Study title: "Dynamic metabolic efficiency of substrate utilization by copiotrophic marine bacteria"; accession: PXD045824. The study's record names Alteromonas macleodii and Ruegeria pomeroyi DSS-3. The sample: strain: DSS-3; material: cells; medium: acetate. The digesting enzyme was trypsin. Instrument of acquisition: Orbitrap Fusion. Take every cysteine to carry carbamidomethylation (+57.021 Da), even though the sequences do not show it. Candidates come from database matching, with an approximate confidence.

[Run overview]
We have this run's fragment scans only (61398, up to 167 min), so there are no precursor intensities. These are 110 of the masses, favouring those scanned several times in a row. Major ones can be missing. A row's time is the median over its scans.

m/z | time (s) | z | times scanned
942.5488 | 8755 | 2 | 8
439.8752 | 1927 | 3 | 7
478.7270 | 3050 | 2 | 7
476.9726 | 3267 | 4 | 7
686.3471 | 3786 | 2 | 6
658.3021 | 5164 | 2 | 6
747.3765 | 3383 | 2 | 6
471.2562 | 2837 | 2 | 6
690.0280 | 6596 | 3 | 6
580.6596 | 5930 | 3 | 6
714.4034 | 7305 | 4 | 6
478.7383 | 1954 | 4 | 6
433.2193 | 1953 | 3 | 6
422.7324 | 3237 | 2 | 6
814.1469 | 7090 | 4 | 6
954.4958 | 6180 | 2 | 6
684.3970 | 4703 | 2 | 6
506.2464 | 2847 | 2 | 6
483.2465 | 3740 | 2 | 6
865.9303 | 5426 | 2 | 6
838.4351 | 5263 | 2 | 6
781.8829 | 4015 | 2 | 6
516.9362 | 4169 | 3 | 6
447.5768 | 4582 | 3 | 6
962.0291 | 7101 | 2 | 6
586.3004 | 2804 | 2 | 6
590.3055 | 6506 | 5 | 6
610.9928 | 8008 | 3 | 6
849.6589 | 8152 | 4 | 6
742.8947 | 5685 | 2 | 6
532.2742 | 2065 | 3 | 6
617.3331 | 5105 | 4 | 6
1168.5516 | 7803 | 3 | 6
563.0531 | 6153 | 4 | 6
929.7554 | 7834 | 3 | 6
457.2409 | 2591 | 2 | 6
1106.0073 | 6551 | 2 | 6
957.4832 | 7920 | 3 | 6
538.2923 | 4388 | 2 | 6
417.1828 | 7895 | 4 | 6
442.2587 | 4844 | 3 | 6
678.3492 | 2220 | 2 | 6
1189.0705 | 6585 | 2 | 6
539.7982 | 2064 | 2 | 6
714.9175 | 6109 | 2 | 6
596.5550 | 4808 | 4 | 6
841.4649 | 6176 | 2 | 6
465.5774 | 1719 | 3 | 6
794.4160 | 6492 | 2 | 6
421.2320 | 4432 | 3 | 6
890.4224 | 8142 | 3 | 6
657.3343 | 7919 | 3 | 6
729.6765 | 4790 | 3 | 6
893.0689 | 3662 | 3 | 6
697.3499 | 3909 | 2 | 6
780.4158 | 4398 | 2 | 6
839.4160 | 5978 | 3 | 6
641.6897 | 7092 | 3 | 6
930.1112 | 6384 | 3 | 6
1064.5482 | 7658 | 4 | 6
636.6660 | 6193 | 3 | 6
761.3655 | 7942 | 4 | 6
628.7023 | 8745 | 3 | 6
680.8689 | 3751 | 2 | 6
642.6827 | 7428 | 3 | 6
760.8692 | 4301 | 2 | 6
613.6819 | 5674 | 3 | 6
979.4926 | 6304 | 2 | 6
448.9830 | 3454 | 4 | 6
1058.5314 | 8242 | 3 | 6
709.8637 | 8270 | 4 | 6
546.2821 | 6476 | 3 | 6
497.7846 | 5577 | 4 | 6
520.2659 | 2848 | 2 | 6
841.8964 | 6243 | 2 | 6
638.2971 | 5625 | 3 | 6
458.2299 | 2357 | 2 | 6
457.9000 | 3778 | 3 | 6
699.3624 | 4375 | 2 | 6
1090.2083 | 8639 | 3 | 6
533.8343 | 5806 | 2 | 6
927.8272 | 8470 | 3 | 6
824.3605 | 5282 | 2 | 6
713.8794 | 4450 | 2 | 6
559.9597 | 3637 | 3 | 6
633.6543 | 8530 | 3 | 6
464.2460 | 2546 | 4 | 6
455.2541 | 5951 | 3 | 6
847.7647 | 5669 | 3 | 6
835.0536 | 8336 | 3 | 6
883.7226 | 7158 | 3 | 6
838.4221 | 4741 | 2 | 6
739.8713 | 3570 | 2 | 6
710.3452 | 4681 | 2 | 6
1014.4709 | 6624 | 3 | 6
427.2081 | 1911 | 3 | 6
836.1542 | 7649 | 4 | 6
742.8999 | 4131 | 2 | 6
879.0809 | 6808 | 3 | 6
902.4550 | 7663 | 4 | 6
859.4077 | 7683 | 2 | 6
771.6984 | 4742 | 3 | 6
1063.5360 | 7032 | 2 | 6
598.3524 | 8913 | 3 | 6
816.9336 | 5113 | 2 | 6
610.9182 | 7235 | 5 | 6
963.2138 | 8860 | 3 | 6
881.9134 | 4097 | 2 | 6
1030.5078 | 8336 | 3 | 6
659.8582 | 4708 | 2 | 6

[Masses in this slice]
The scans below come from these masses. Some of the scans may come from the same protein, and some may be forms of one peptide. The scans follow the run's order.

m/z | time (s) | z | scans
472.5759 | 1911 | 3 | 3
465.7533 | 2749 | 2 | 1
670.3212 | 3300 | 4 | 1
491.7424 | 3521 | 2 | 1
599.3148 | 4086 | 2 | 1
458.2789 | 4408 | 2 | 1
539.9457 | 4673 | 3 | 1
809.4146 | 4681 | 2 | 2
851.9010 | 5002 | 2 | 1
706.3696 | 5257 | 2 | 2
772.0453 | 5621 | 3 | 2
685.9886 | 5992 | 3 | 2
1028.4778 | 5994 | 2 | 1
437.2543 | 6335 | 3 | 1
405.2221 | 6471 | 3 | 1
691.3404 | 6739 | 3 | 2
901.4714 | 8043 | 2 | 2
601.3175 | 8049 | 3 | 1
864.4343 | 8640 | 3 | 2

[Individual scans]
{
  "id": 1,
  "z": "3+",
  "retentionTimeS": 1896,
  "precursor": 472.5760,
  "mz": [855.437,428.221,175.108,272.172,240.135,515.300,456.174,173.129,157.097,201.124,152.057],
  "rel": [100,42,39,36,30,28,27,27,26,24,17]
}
First choice: TTGTVTPDQDKPR (0.90)
Annotated peaks: 173.13 internal-TV-CO, 175.11 a2, 201.12 internal-TV, 272.17 y2, 428.22 y7++, 456.17 internal-PDQD, 515.30 y4, 855.44 y7

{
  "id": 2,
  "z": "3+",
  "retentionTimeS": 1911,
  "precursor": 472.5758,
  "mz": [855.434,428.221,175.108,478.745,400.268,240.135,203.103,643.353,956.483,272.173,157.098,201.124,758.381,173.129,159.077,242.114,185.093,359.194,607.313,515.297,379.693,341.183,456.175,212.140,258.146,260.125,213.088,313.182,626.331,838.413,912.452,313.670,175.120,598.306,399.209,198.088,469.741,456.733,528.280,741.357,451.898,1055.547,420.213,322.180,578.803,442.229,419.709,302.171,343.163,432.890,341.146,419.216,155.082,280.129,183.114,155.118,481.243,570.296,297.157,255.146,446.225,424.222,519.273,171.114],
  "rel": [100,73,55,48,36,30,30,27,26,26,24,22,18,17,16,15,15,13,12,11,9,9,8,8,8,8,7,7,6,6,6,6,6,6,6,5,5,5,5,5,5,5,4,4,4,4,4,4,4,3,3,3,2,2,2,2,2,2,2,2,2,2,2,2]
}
Same precursor as scan 1 and at about the same time. The peaks in common include scan 1's y2, y4, y7 and y7++.
First choice: TTGTVTPDQDKPR (0.99)
Annotated peaks: 159.08 internal-TG, 173.13 internal-TV-CO, 175.11 a2, 175.12 y1, 183.11 internal-TV-H2O, 185.09 b2-H2O, 201.12 internal-TV, 203.10 b2, 213.09 internal-PD, 240.14 internal-GTV-H2O, 242.11 b3-H2O, 255.15 y2-NH3, 258.15 internal-GTV, 260.13 b3, 272.17 y2, 302.17 internal-TVT, 313.67 y5-NH3++, 322.18 y5++, 341.15 internal-PDQ, 341.18 internal-DKP, 343.16 b4-H2O, 359.19 internal-TGTV, 379.69 y6++, 400.27 y3, 419.22 y7-H2O++, 419.71 y7-NH3++, 428.22 y7++, 442.23 b5-H2O, 456.18 internal-PDQD, 469.74 y8-H2O++, 478.75 y8++, 515.30 y4, 519.27 y9-H2O++, 528.28 y9++, 570.30 y10-NH3++, 578.80 y10++, 598.31 y11-H2O++, 607.31 y11++, 626.33 y5-NH3, 643.35 y5, 741.36 y6-NH3, 758.38 y6, 838.41 y7-NH3, 855.43 y7, 956.48 y8, 1055.55 y9

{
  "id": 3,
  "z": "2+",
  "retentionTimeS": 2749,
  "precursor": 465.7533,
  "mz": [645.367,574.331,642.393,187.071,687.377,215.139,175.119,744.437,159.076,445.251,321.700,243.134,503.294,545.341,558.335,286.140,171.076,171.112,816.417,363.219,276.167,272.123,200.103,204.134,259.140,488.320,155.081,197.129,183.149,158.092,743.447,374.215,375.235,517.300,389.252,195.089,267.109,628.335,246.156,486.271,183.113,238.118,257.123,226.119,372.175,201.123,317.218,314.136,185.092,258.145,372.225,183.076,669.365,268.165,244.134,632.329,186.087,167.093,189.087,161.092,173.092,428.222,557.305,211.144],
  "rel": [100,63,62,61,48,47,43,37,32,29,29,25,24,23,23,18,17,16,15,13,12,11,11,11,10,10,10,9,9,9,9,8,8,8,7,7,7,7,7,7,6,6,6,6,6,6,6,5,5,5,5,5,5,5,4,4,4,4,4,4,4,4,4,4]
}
First choice: GEVAANLTR (0.99)
Annotated peaks: 158.09 y1-NH3, 159.08 a2, 171.11 internal-VA, 175.12 y1, 186.09 internal-AN, 187.07 b2, 197.13 internal-LT-H2O, 215.14 internal-LT, 257.12 internal-AAN, 258.15 a3, 259.14 y2-NH3, 276.17 y2, 286.14 b3, 372.23 y3-NH3, 389.25 y3, 486.27 y4-NH3, 503.29 y4, 557.31 y5-NH3, 574.33 y5, 645.37 y6, 744.44 y7
Likely also present: LEEIAQAR [z=2] - 243.13 b2, 246.16 y2, 372.18 b3, 374.22 y3, 445.25 y4, 558.34 y5, 687.38 y6, 816.42 y7

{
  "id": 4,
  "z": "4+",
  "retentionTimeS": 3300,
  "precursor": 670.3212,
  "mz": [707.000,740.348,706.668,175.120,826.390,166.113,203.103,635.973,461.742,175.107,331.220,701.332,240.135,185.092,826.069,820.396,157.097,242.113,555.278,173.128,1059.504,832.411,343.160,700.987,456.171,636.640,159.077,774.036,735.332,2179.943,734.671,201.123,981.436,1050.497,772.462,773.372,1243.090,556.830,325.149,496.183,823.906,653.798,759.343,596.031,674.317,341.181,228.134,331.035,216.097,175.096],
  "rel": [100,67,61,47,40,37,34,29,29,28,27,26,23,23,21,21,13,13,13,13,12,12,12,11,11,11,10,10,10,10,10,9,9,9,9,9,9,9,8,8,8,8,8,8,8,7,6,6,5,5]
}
Relative to scan 2, this peptide measures about 1262.55 Da heavier. Shared peaks include that scan's b2 and y1. Shifted by that mass, divided by the ion's charge: scan 2's y7++ to 1059.50 (y17++ here).
First choice: TTGTVTPDQDKPRDEDAYELDRR (0.90)
Annotated peaks: 159.08 internal-TG, 166.11 y2++, 173.13 internal-TV-CO, 175.11 a2, 175.12 y1, 185.09 b2-H2O, 201.12 internal-TV, 203.10 b2, 242.11 b3-H2O, 331.22 y2, 341.18 internal-DKP, 343.16 b4-H2O, 456.17 internal-PDQD, 461.74 y7++, 635.97 y15+++, 674.32 y16+++, 706.67 y17+++, 707.00 y17+++ M+1, 740.35 y18+++, 759.34 y12-NH3++, 773.37 b8, 826.07 y21+++, 1050.50 y17-H2O++, 1059.50 y17++

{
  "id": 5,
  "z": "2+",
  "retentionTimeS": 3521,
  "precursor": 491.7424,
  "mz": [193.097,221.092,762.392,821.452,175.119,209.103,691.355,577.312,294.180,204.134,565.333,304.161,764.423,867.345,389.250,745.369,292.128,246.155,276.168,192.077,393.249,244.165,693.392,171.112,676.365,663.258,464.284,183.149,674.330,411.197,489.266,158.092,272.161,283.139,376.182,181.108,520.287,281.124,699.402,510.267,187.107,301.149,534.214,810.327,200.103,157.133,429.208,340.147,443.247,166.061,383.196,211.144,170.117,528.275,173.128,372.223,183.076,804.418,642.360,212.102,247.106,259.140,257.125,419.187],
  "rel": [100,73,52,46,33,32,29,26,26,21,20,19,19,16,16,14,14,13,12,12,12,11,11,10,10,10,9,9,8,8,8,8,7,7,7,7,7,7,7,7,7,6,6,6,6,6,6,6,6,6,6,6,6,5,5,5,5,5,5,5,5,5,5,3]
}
First choice: GYANGMLTR (0.99)
Annotated peaks: 158.09 y1-NH3, 175.12 y1, 193.10 a2, 221.09 b2, 259.14 y2-NH3, 276.17 y2, 292.13 b3, 372.22 y3-NH3, 389.25 y3, 520.29 y4, 577.31 y5, 674.33 y6-NH3, 691.36 y6, 745.37 y7-NH3, 762.39 y7
Likely also present: LGFEDDER [z=2] - 171.11 b2, 304.16 y2, 419.19 y3, 534.21 y4, 663.26 y5, 810.33 y6, 867.35 y7

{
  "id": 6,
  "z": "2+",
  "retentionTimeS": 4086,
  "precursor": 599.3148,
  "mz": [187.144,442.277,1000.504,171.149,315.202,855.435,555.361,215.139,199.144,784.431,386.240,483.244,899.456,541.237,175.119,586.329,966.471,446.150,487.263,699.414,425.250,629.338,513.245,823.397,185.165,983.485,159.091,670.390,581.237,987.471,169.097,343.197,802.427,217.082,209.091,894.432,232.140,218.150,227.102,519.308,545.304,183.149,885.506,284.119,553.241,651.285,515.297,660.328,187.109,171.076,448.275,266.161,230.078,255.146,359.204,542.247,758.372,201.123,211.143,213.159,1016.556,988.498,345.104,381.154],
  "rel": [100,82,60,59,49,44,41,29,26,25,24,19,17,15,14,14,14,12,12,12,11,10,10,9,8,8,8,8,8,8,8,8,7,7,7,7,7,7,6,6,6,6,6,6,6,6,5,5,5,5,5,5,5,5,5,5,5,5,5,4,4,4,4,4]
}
First choice: TIQPEGWAPAK (0.99)
Annotated peaks: 159.09 W immonium, 187.14 a2, 201.12 y2-NH3, 215.14 b2, 218.15 y2, 315.20 y3, 343.20 b3, 386.24 y4, 483.24 y9-H2O++, 541.24 internal-PEGWA, 629.34 y6, 855.44 y8, 966.47 y9-NH3, 983.49 y9
Likely also present: VVTDNDIPLGR [z=2] - 175.12 y1, 199.14 b2, 232.14 y2, 442.28 y4, 555.36 y5, 670.39 y6, 784.43 y7, 899.46 y8, 1000.50 y9

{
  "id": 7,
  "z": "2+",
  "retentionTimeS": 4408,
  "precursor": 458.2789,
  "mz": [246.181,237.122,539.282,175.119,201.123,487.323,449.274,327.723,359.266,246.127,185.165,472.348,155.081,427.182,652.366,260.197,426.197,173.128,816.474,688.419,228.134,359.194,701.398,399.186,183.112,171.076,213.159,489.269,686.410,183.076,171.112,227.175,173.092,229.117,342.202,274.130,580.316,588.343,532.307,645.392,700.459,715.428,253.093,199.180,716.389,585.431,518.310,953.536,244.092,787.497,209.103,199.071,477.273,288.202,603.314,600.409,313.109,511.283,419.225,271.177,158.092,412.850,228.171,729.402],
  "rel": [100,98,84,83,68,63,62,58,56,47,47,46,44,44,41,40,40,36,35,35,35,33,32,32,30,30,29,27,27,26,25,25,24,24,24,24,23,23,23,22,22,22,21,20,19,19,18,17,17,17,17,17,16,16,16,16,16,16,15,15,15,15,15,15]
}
First choice: QSDLLIVK (0.99)
Annotated peaks: 199.07 b2-NH3, 228.17 y2-H2O, 246.18 y2, 342.20 internal-DLL, 359.27 y3, 426.20 b4-H2O, 427.18 b4-NH3, 449.27 p-H2O++, 472.35 y4, 539.28 b5-H2O, 585.43 y5, 652.37 b6-H2O, 700.46 y6, 787.50 y7
Likely also present: TYGPHQGLMVIR [z=3] - 175.12 y1, 288.20 y2, 518.31 y4, 688.42 y6, 816.47 y7, 953.54 y8

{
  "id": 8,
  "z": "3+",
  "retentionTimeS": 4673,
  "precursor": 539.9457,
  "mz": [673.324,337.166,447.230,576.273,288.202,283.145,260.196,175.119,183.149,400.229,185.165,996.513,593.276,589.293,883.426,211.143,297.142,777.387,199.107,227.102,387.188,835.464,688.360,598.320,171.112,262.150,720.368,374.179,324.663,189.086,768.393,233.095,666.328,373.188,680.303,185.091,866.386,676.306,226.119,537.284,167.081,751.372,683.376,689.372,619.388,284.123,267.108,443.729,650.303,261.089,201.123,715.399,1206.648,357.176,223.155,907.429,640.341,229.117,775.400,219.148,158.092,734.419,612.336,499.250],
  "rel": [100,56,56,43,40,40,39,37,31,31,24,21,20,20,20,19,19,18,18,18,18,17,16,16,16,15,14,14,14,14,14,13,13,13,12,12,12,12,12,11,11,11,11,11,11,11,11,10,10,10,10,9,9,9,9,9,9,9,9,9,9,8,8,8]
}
First choice: VAVEQALAYPEGSAGR (0.90)
Annotated peaks: 158.09 y1-NH3, 171.11 b2, 175.12 y1, 284.12 internal-PEG, 337.17 y7++, 357.18 internal-VEQ, 447.23 y5, 576.27 y6, 598.32 b6, 673.32 y7, 751.37 y15-NH3++, 907.43 y9

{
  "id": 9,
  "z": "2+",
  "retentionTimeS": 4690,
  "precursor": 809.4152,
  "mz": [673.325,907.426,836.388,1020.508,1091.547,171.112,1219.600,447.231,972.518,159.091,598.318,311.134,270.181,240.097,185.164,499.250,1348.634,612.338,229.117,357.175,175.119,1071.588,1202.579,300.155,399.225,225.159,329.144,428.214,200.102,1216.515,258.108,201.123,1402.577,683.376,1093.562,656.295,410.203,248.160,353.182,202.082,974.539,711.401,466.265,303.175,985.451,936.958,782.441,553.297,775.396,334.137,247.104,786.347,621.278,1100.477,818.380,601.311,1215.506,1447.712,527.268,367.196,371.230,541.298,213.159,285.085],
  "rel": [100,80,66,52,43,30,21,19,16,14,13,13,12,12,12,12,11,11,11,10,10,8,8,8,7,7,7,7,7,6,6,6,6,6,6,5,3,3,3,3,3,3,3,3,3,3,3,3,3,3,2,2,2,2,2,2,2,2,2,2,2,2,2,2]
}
The same neutral mass as scan 8, at another charge and at about the same time. Shared peaks include that scan's b2, b6, y1, y5, y7 and y9.
First choice: VAVEQALAYPEGSAGR (0.99)
Annotated peaks: 171.11 b2, 175.12 y1, 200.10 internal-QA, 201.12 internal-VE-CO, 229.12 internal-VE, 240.10 internal-EQ-H2O, 258.11 internal-EQ, 270.18 b3, 300.16 internal-AVE, 303.18 y3, 311.13 internal-EQA-H2O, 329.14 internal-EQA, 357.18 internal-VEQ, 371.23 a4, 399.23 b4, 428.21 internal-AVEQ, 447.23 y5, 598.32 b6, 656.30 y7-NH3, 673.33 y7, 711.40 b7, 782.44 b8, 818.38 y8-H2O, 836.39 y8, 907.43 y9, 1020.51 y10, 1091.55 y11, 1202.58 y12-NH3, 1219.60 y12, 1348.63 y13, 1447.71 y14

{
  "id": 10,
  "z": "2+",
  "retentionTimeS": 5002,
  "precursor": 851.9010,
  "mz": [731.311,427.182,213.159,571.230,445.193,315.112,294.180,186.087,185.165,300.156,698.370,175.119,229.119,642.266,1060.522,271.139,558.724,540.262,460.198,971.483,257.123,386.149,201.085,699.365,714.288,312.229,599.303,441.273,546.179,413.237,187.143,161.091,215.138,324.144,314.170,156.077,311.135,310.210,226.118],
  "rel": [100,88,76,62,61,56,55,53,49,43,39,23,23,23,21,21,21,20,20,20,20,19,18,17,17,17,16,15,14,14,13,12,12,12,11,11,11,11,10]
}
First choice: IVVEAEGLCPGCAGQAA isolated at M+1 (0.90)
Annotated peaks: 161.09 y2, 185.17 a2, 213.16 b2, 257.12 internal-AGQ, 271.14 y3-H2O, 300.16 internal-VEA, 312.23 b3, 315.11 internal-CPG, 386.15 internal-PGCA, 441.27 b4, 571.23 internal-PGCAGQ, 698.37 b7, 714.29 y8-NH3, 731.31 y8, 971.48 b9

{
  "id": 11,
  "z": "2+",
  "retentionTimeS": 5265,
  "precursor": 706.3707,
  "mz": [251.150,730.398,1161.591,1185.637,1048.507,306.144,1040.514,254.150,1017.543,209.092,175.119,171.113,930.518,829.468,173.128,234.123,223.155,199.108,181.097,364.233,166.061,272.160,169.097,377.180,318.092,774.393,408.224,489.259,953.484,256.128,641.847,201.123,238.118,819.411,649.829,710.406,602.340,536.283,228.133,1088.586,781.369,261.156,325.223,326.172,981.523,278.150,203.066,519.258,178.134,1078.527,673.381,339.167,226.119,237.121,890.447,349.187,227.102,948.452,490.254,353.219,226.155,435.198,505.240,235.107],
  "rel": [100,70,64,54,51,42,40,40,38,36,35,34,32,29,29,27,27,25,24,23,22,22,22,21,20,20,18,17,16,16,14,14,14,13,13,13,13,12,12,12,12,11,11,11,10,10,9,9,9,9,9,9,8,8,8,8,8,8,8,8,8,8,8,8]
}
First choice: EPPASTVGALGWAR (0.99)
Annotated peaks: 175.12 y1, 199.11 a2, 209.09 b2-H2O, 227.10 b2, 228.13 internal-VGA, 238.12 internal-PAS-H2O, 256.13 internal-PAS, 306.14 b3-H2O, 377.18 b4-H2O, 489.26 y4, 536.28 y11-NH3++, 602.34 y5, 641.85 y13++, 673.38 y6, 730.40 y7, 829.47 y8, 930.52 y9, 1017.54 y10, 1088.59 y11, 1185.64 y12
Likely also present: VATVSGFNVQFNK [z=2] - 171.11 b2, 261.16 y2, 272.16 b3, 408.22 y3, 953.48 y8, 1040.51 y9

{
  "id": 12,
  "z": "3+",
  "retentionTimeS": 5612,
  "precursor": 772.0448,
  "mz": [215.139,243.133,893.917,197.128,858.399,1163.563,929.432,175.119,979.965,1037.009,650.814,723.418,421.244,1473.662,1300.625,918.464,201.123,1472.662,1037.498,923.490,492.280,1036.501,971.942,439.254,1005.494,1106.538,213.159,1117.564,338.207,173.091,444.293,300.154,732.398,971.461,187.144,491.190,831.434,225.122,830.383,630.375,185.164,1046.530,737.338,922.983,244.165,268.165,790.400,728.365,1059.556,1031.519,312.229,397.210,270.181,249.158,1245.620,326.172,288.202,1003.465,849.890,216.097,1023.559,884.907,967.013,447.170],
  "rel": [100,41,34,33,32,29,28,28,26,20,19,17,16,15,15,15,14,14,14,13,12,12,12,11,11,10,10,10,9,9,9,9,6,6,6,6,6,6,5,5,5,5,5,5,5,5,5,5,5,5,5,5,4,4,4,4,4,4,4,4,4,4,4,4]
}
First choice: EILTAAGSVGDHGTSGACWGVIR (0.99)
Annotated peaks: 173.09 internal-TA, 175.12 y1, 185.16 internal-VI-CO, 213.16 internal-VI, 215.14 a2, 216.10 internal-AGS, 225.12 b2-H2O, 243.13 b2, 270.18 internal-GVI, 288.20 y2, 338.21 b3-H2O, 439.25 b4-H2O, 444.29 y4, 630.38 y5, 650.81 y12++, 790.40 y6, 849.89 y17-NH3++, 858.40 y17++, 884.91 y18-H2O++, 893.92 y18++, 918.46 y8, 929.43 y19++, 979.97 y20++, 1005.49 y9, 1036.50 y21++, 1037.01 y21++ M+1, 1106.54 y10, 1163.56 y11, 1300.63 y12, 1472.66 y14, 1473.66 y14 M+1

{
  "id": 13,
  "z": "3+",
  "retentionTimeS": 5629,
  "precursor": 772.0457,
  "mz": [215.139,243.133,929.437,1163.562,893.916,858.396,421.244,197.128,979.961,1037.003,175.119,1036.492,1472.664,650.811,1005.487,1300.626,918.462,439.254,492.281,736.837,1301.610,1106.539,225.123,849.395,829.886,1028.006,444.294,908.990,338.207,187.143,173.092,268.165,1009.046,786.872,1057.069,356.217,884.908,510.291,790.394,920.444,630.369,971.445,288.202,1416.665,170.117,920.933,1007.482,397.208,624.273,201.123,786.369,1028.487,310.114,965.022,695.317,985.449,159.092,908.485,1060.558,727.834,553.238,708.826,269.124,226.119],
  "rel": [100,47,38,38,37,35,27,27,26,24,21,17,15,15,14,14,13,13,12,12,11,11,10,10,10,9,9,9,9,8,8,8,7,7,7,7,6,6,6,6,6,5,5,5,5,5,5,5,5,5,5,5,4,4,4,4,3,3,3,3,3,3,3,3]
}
Same precursor as scan 12 and at about the same time. Shared peaks include that scan's y12, y12++, y14, y17++, y18++, y19++, y20++ and y21++.
First choice: EILTAAGSVGDHGTSGACWGVIR (0.99)
Annotated peaks: 159.09 W immonium, 173.09 internal-TA, 175.12 y1, 215.14 a2, 225.12 b2-H2O, 243.13 b2, 288.20 y2, 310.11 internal-GDH, 338.21 b3-H2O, 356.22 b3, 439.25 b4-H2O, 444.29 y4, 510.29 b5-H2O, 630.37 y5, 650.81 y12++, 727.83 y14-H2O++, 736.84 y14++, 786.37 y15++, 786.87 y15++ M+1, 790.39 y6, 829.89 y16++, 849.40 y17-H2O++, 858.40 y17++, 884.91 y18-H2O++, 893.92 y18++, 918.46 y8, 920.93 y19-NH3++, 929.44 y19++, 971.45 y20-NH3++, 979.96 y20++, 1005.49 y9, 1036.49 y21++, 1106.54 y10, 1163.56 y11, 1300.63 y12, 1472.66 y14

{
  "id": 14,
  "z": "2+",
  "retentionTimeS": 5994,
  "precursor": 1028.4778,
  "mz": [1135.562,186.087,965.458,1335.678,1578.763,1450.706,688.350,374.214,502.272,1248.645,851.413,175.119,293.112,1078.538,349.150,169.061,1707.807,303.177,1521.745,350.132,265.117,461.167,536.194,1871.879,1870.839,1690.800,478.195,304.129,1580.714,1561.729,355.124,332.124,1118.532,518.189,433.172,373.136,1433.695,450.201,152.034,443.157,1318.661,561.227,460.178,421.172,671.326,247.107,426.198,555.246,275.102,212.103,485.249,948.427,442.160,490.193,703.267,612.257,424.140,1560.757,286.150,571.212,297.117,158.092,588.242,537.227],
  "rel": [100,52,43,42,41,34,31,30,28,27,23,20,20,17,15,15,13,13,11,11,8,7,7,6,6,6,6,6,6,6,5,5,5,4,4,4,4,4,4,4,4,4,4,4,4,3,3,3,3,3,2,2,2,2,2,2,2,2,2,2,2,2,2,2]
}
First choice: GQYEGADSLGLNYWQAQR (0.99)
Annotated peaks: 158.09 a2, 169.06 b2-NH3, 175.12 y1, 186.09 b2, 265.12 internal-YE-CO, 275.10 internal-YE-H2O, 286.15 y2-NH3, 293.11 internal-YE, 303.18 y2, 332.12 b3-NH3, 349.15 b3, 350.13 internal-YEG, 373.14 internal-EGAD, 374.21 y3, 421.17 internal-QYE, 460.18 b4-H2O, 461.17 b4-NH3, 478.20 b4, 485.25 y4-NH3, 502.27 y4, 518.19 b5-NH3, 588.24 b6-H2O, 671.33 y5-NH3, 688.35 y5, 703.27 b7-H2O, 851.41 y6, 948.43 y7-NH3, 965.46 y7, 1078.54 y8, 1118.53 y9-NH3, 1135.56 y9, 1248.65 y10, 1318.66 y11-NH3, 1335.68 y11, 1450.71 y12, 1521.75 y13, 1560.76 y14-H2O, 1561.73 y14-NH3, 1578.76 y14, 1707.81 y15

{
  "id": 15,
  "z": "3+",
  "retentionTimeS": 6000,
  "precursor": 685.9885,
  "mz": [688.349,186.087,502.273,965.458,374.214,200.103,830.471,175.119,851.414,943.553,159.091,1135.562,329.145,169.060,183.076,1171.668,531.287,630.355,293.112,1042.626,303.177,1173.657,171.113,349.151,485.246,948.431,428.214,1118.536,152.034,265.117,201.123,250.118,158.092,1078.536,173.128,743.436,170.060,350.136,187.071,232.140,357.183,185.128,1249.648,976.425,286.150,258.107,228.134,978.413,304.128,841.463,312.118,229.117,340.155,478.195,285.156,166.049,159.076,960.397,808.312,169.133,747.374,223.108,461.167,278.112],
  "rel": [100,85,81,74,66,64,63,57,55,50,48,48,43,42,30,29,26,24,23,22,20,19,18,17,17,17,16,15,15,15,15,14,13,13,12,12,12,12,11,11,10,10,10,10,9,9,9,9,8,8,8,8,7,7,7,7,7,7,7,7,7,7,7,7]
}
Same neutral mass as scan 14, at another charge and at about the same time. Shared peaks include scan 14's y2, y3, y4, y5, y6, y7, y8 and y9.
First choice: GQYEGADSLGLNYWQAQR (0.99)
Annotated peaks: 158.09 a2, 159.08 internal-EG-CO, 159.09 W immonium, 169.06 b2-NH3, 171.11 internal-LG, 173.13 internal-SL-CO, 175.12 y1, 186.09 b2, 187.07 internal-EG, 201.12 internal-SL, 228.13 internal-LN, 250.12 internal-NY-CO, 258.11 internal-EGA, 265.12 internal-YE-CO, 278.11 internal-NY, 285.16 internal-GLN, 286.15 y2-NH3, 293.11 internal-YE, 303.18 y2, 349.15 b3, 350.14 internal-YEG, 357.18 y3-NH3, 374.21 y3, 461.17 b4-NH3, 478.20 b4, 485.25 y4-NH3, 502.27 y4, 688.35 y5, 808.31 b8, 851.41 y6, 948.43 y7-NH3, 960.40 b10-H2O, 965.46 y7, 978.41 b10, 1078.54 y8, 1118.54 y9-NH3, 1135.56 y9
Likely also present: AQEVISLVGLEGR [z=2] - 200.10 b2, 232.14 y2, 329.15 b3, 428.21 b4, 531.29 y5, 630.36 y6, 743.44 y7, 830.47 y8, 943.55 y9, 1042.63 y10, 1171.67 y11

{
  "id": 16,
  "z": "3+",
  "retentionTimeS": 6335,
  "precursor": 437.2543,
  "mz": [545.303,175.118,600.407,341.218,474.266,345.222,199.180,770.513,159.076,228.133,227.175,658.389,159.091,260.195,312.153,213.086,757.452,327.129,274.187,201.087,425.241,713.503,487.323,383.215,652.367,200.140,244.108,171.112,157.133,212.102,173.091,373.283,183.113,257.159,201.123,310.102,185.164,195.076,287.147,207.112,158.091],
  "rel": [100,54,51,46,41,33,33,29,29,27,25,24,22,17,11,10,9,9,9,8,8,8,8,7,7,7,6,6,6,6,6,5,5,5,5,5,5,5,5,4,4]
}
First choice: LLNPDVLAEAVR (0.99)
Annotated peaks: 158.09 y1-NH3, 171.11 internal-AV, 173.09 internal-AE-CO, 175.12 y1, 199.18 a2, 200.14 internal-LN-CO, 201.09 internal-AE, 212.10 internal-NP, 213.09 internal-PD, 227.18 b2, 228.13 internal-LN, 257.16 y2-NH3, 274.19 y2, 312.15 internal-PDV, 327.13 internal-NPD, 341.22 b3, 345.22 y3, 425.24 internal-PDVL, 474.27 y4, 545.30 y5, 652.37 b6, 658.39 y6, 757.45 y7
Likely also present: TGILNLLK [z=2] - 159.08 b2, 260.20 y2, 373.28 y3, 487.32 y4, 600.41 y5, 770.51 y7

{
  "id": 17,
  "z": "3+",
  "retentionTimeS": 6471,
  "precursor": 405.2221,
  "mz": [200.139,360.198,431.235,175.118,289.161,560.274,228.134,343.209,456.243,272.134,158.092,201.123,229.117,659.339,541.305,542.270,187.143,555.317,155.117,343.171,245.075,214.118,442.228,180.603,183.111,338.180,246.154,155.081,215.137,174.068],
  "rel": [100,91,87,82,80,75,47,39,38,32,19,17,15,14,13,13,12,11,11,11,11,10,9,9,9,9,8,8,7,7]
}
First choice: NILDVVEAAGGR (0.99)
Annotated peaks: 158.09 y1-NH3, 175.12 y1, 180.60 y4++, 200.14 a2, 201.12 internal-LD-CO, 228.13 b2, 229.12 internal-LD, 272.13 y3-NH3, 289.16 y3, 343.17 y4-NH3, 360.20 y4, 431.24 y5, 456.24 b4, 541.31 y11-H2O++, 542.27 y6-H2O, 555.32 b5, 560.27 y6, 659.34 y7

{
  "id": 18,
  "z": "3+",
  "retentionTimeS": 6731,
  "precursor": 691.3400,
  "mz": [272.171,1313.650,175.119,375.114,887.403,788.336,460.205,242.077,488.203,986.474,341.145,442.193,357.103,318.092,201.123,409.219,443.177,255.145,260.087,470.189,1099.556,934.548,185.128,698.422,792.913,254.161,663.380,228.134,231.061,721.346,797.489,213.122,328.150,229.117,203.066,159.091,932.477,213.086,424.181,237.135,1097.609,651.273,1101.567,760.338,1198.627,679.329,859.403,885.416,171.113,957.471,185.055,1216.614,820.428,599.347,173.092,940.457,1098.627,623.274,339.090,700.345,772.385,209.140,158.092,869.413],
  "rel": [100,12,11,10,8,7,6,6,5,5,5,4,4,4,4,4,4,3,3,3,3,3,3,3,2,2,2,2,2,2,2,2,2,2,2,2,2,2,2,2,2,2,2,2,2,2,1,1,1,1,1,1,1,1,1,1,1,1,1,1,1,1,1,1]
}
First choice: GSDDLPDQFYHVVLVDPR (0.99)
Annotated peaks: 158.09 y1-NH3, 175.12 y1, 185.06 internal-SD-H2O, 201.12 internal-DL-CO, 203.07 internal-SD, 209.14 internal-HV-CO, 213.09 internal-PD, 229.12 internal-DL, 231.06 internal-DD, 237.14 internal-HV, 242.08 b3-H2O, 254.16 y2-H2O, 255.15 y2-NH3, 260.09 b3, 272.17 y2, 318.09 internal-SDD, 341.15 internal-PDQ, 357.10 b4-H2O, 375.11 b4, 460.21 a5, 470.19 b5-H2O, 488.20 b5, 599.35 y5, 651.27 internal-PDQFY, 698.42 y6, 788.34 internal-PDQFYH, 792.91 y13++, 797.49 y7, 934.55 y8, 940.46 b17-H2O++, 1097.61 y9

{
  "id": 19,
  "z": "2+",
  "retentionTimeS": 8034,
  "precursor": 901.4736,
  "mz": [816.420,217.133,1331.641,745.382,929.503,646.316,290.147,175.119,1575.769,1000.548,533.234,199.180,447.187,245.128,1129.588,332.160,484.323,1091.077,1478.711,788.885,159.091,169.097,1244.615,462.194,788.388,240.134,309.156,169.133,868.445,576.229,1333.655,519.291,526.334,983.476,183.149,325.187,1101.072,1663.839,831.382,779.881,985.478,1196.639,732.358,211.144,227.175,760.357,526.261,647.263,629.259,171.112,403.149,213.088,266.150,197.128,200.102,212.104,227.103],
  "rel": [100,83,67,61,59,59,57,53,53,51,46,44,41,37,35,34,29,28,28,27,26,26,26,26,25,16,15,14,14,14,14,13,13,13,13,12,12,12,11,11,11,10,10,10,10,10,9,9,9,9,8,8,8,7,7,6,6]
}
First choice: LLPFSDEALAVLAGDDR (0.99)
Annotated peaks: 171.11 internal-AV, 175.12 y1, 183.15 internal-LP-CO, 199.18 a2, 211.14 internal-LP, 217.13 internal-PF-CO, 227.18 b2, 245.13 internal-PF, 290.15 y2, 332.16 internal-PFS, 403.15 internal-SDEA, 447.19 internal-PFSD, 462.19 y4, 533.23 y5, 576.23 internal-PFSDE, 646.32 y6, 647.26 internal-PFSDEA, 745.38 y7, 779.88 y15-NH3++, 788.39 y15++, 788.89 y15++ M+1, 816.42 y8, 929.50 y9, 1000.55 y10, 1129.59 y11, 1244.62 y12, 1331.64 y13, 1478.71 y14, 1575.77 y15

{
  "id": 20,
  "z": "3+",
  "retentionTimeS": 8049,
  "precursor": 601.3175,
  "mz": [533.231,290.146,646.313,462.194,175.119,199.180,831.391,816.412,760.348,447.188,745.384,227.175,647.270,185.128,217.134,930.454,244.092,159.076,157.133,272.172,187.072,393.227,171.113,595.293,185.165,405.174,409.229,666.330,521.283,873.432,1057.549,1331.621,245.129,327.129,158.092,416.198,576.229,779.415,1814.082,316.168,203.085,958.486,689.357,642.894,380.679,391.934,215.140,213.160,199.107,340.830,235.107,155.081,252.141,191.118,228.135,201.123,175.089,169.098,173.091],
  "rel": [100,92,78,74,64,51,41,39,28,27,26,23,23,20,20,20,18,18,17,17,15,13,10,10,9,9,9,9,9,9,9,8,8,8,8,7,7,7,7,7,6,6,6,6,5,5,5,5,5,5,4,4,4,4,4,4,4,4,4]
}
The same neutral mass as scan 19, in a different charge state and at about the same time. The peaks in common include that scan's y1, y2, y4, y5, y6, y7, y8 and y13.
First choice: LLPFSDEALAVLAGDDR (0.99)
Annotated peaks: 157.13 internal-AL-CO, 158.09 y1-NH3, 171.11 internal-AV, 175.12 y1, 185.13 internal-AL, 185.17 internal-VL-CO, 199.18 a2, 213.16 internal-VL, 217.13 internal-PF-CO, 227.18 b2, 235.11 internal-FS, 244.09 internal-AGD, 245.13 internal-PF, 290.15 y2, 405.17 y3, 447.19 internal-PFSD, 462.19 y4, 533.23 y5, 576.23 internal-PFSDE, 646.31 y6, 647.27 internal-PFSDEA, 666.33 y13++, 745.38 y7, 816.41 y8, 873.43 b8, 1057.55 b10, 1331.62 y13

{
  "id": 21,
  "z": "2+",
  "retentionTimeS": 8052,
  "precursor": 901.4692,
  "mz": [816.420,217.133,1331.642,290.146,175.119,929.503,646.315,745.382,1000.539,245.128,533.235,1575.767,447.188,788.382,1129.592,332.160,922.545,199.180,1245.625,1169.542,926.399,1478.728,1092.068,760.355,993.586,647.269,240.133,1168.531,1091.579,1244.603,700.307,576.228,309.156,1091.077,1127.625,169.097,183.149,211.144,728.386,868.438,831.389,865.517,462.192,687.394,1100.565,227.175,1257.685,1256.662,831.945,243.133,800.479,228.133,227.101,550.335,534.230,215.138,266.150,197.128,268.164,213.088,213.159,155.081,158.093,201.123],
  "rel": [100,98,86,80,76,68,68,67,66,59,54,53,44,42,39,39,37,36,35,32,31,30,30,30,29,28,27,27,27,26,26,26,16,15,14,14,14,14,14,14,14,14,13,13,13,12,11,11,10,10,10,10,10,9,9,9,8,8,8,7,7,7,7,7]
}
Same neutral mass as scan 20, at another charge and at about the same time. Recurring here: that scan's y1, y2, y4, y5, y6, y7, y8 and y13.
First choice: LLPFSDEALAVLAGDDR (0.99)
Annotated peaks: 158.09 y1-NH3, 175.12 y1, 183.15 internal-LP-CO, 199.18 a2, 211.14 internal-LP, 213.16 internal-VL, 217.13 internal-PF-CO, 227.18 b2, 245.13 internal-PF, 290.15 y2, 332.16 internal-PFS, 447.19 internal-PFSD, 462.19 y4, 533.24 y5, 576.23 internal-PFSDE, 646.32 y6, 647.27 internal-PFSDEA, 745.38 y7, 788.38 y15++, 816.42 y8, 929.50 y9, 1000.54 y10, 1129.59 y11, 1244.60 y12, 1331.64 y13, 1478.73 y14, 1575.77 y15

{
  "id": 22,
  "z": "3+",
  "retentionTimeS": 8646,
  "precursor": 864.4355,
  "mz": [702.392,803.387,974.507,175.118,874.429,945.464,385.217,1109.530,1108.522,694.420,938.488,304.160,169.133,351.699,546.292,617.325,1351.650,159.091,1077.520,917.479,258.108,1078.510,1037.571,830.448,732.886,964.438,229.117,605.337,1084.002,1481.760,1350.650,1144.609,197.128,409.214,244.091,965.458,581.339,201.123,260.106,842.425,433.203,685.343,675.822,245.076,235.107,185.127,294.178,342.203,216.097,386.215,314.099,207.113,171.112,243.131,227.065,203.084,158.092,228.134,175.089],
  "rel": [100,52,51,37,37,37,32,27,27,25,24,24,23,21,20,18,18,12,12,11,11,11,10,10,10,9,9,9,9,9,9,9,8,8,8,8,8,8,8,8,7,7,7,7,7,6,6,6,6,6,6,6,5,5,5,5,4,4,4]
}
First choice: AMGAYEILDILAADGLGSQPPVAYR (0.90)
Annotated peaks: 158.09 y1-NH3, 175.09 a2, 175.12 y1, 203.08 b2, 228.13 internal-GLG, 244.09 internal-ADG, 258.11 internal-AAD, 260.11 b3, 294.18 internal-PPV, 342.20 internal-ILD, 351.70 y6++, 409.21 y3, 605.34 y5, 702.39 y6, 830.45 y7, 917.48 y8, 964.44 b9, 974.51 y9, 1077.52 b10, 1144.61 y11
Likely also present: RIDPVIEDVEDSLYAAGEAIEER [z=3] - 304.16 y2, 385.22 b3, 433.20 y3, 581.34 b5, 617.33 y5, 694.42 b6, 803.39 y7, 874.43 y8, 938.49 b8, 945.46 y9, 1108.52 y10

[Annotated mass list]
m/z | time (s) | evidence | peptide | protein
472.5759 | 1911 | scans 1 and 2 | TTGTVTPDQDKPR | mgtE
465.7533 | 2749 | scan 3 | GEVAANLTR | Uroporphyrinogen-III synthase, putative (Q5LLR8)
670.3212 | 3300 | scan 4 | TTGTVTPDQDKPRDEDAYELDRR | mgtE
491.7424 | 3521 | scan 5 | GYANGMLTR | Endoribonuclease L-PSP family protein (Q5LKI1)
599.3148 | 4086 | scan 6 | TIQPEGWAPAK | Endoribonuclease L-PSP family protein (Q5LKI1)
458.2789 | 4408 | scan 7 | QSDLLIVK | Glutamate/glutamine/aspartate/asparagine ABC transporter, permease protein (Q5LW22)
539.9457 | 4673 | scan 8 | VAVEQALAYPEGSAGR | mgtE
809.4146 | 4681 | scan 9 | VAVEQALAYPEGSAGR | mgtE
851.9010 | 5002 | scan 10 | IVVEAEGLCPGCAGQAA isolated at M+1 | zur
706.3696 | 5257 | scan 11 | EPPASTVGALGWAR | Glutamate/glutamine/aspartate/asparagine ABC transporter, permease protein (Q5LW22)
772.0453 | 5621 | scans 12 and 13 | EILTAAGSVGDHGTSGACWGVIR | Glutamate/glutamine/aspartate/asparagine ABC transporter, permease protein (Q5LW22)
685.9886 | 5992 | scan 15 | GQYEGADSLGLNYWQAQR | Glutamate/glutamine/aspartate/asparagine ABC transporter, permease protein (Q5LW22)
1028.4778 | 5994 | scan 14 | GQYEGADSLGLNYWQAQR | Glutamate/glutamine/aspartate/asparagine ABC transporter, permease protein (Q5LW22)
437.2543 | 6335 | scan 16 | LLNPDVLAEAVR | mgtE
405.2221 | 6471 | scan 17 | NILDVVEAAGGR | Endoribonuclease L-PSP family protein (Q5LKI1)
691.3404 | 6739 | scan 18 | GSDDLPDQFYHVVLVDPR | mgtE
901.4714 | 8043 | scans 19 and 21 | LLPFSDEALAVLAGDDR | Uroporphyrinogen-III synthase, putative (Q5LLR8)
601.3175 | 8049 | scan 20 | LLPFSDEALAVLAGDDR | Uroporphyrinogen-III synthase, putative (Q5LLR8)
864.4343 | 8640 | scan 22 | AMGAYEILDILAADGLGSQPPVAYR | zur

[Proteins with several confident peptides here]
- Scans 1, 2, 4, 8, 9, 16 and 18: 5 peptides of Magnesium transporter MgtE (mgtE, Q5LP93). These scans cover residues 2-24, 95-106, 138-153 and 177-194 of its 463 residues.
- Scans 3, 19, 20 and 21: 2 peptides of Uroporphyrinogen-III synthase, putative (SPO3853, Q5LLR8). These scans cover residues 121-129 and 144-160 of its 237 residues.
- Scans 5, 6 and 17: 3 peptides of Endoribonuclease L-PSP family protein (SPOA0400, Q5LKI1). These scans cover residues 5-24 and 57-68 of its 131 residues.
- Scans 7, 11, 12, 13, 14 and 15: 4 peptides of Glutamate/glutamine/aspartate/asparagine ABC transporter, permease protein (SPO0521, Q5LW22). These scans cover residues 16-29, 75-97, 257-264 and 332-349 of its 437 residues.
- Scans 10 and 22: 2 peptides of Zinc uptake regulation protein (zur, Q5LUR7). These scans cover residues 50-74 and 143-159 of its 159 residues.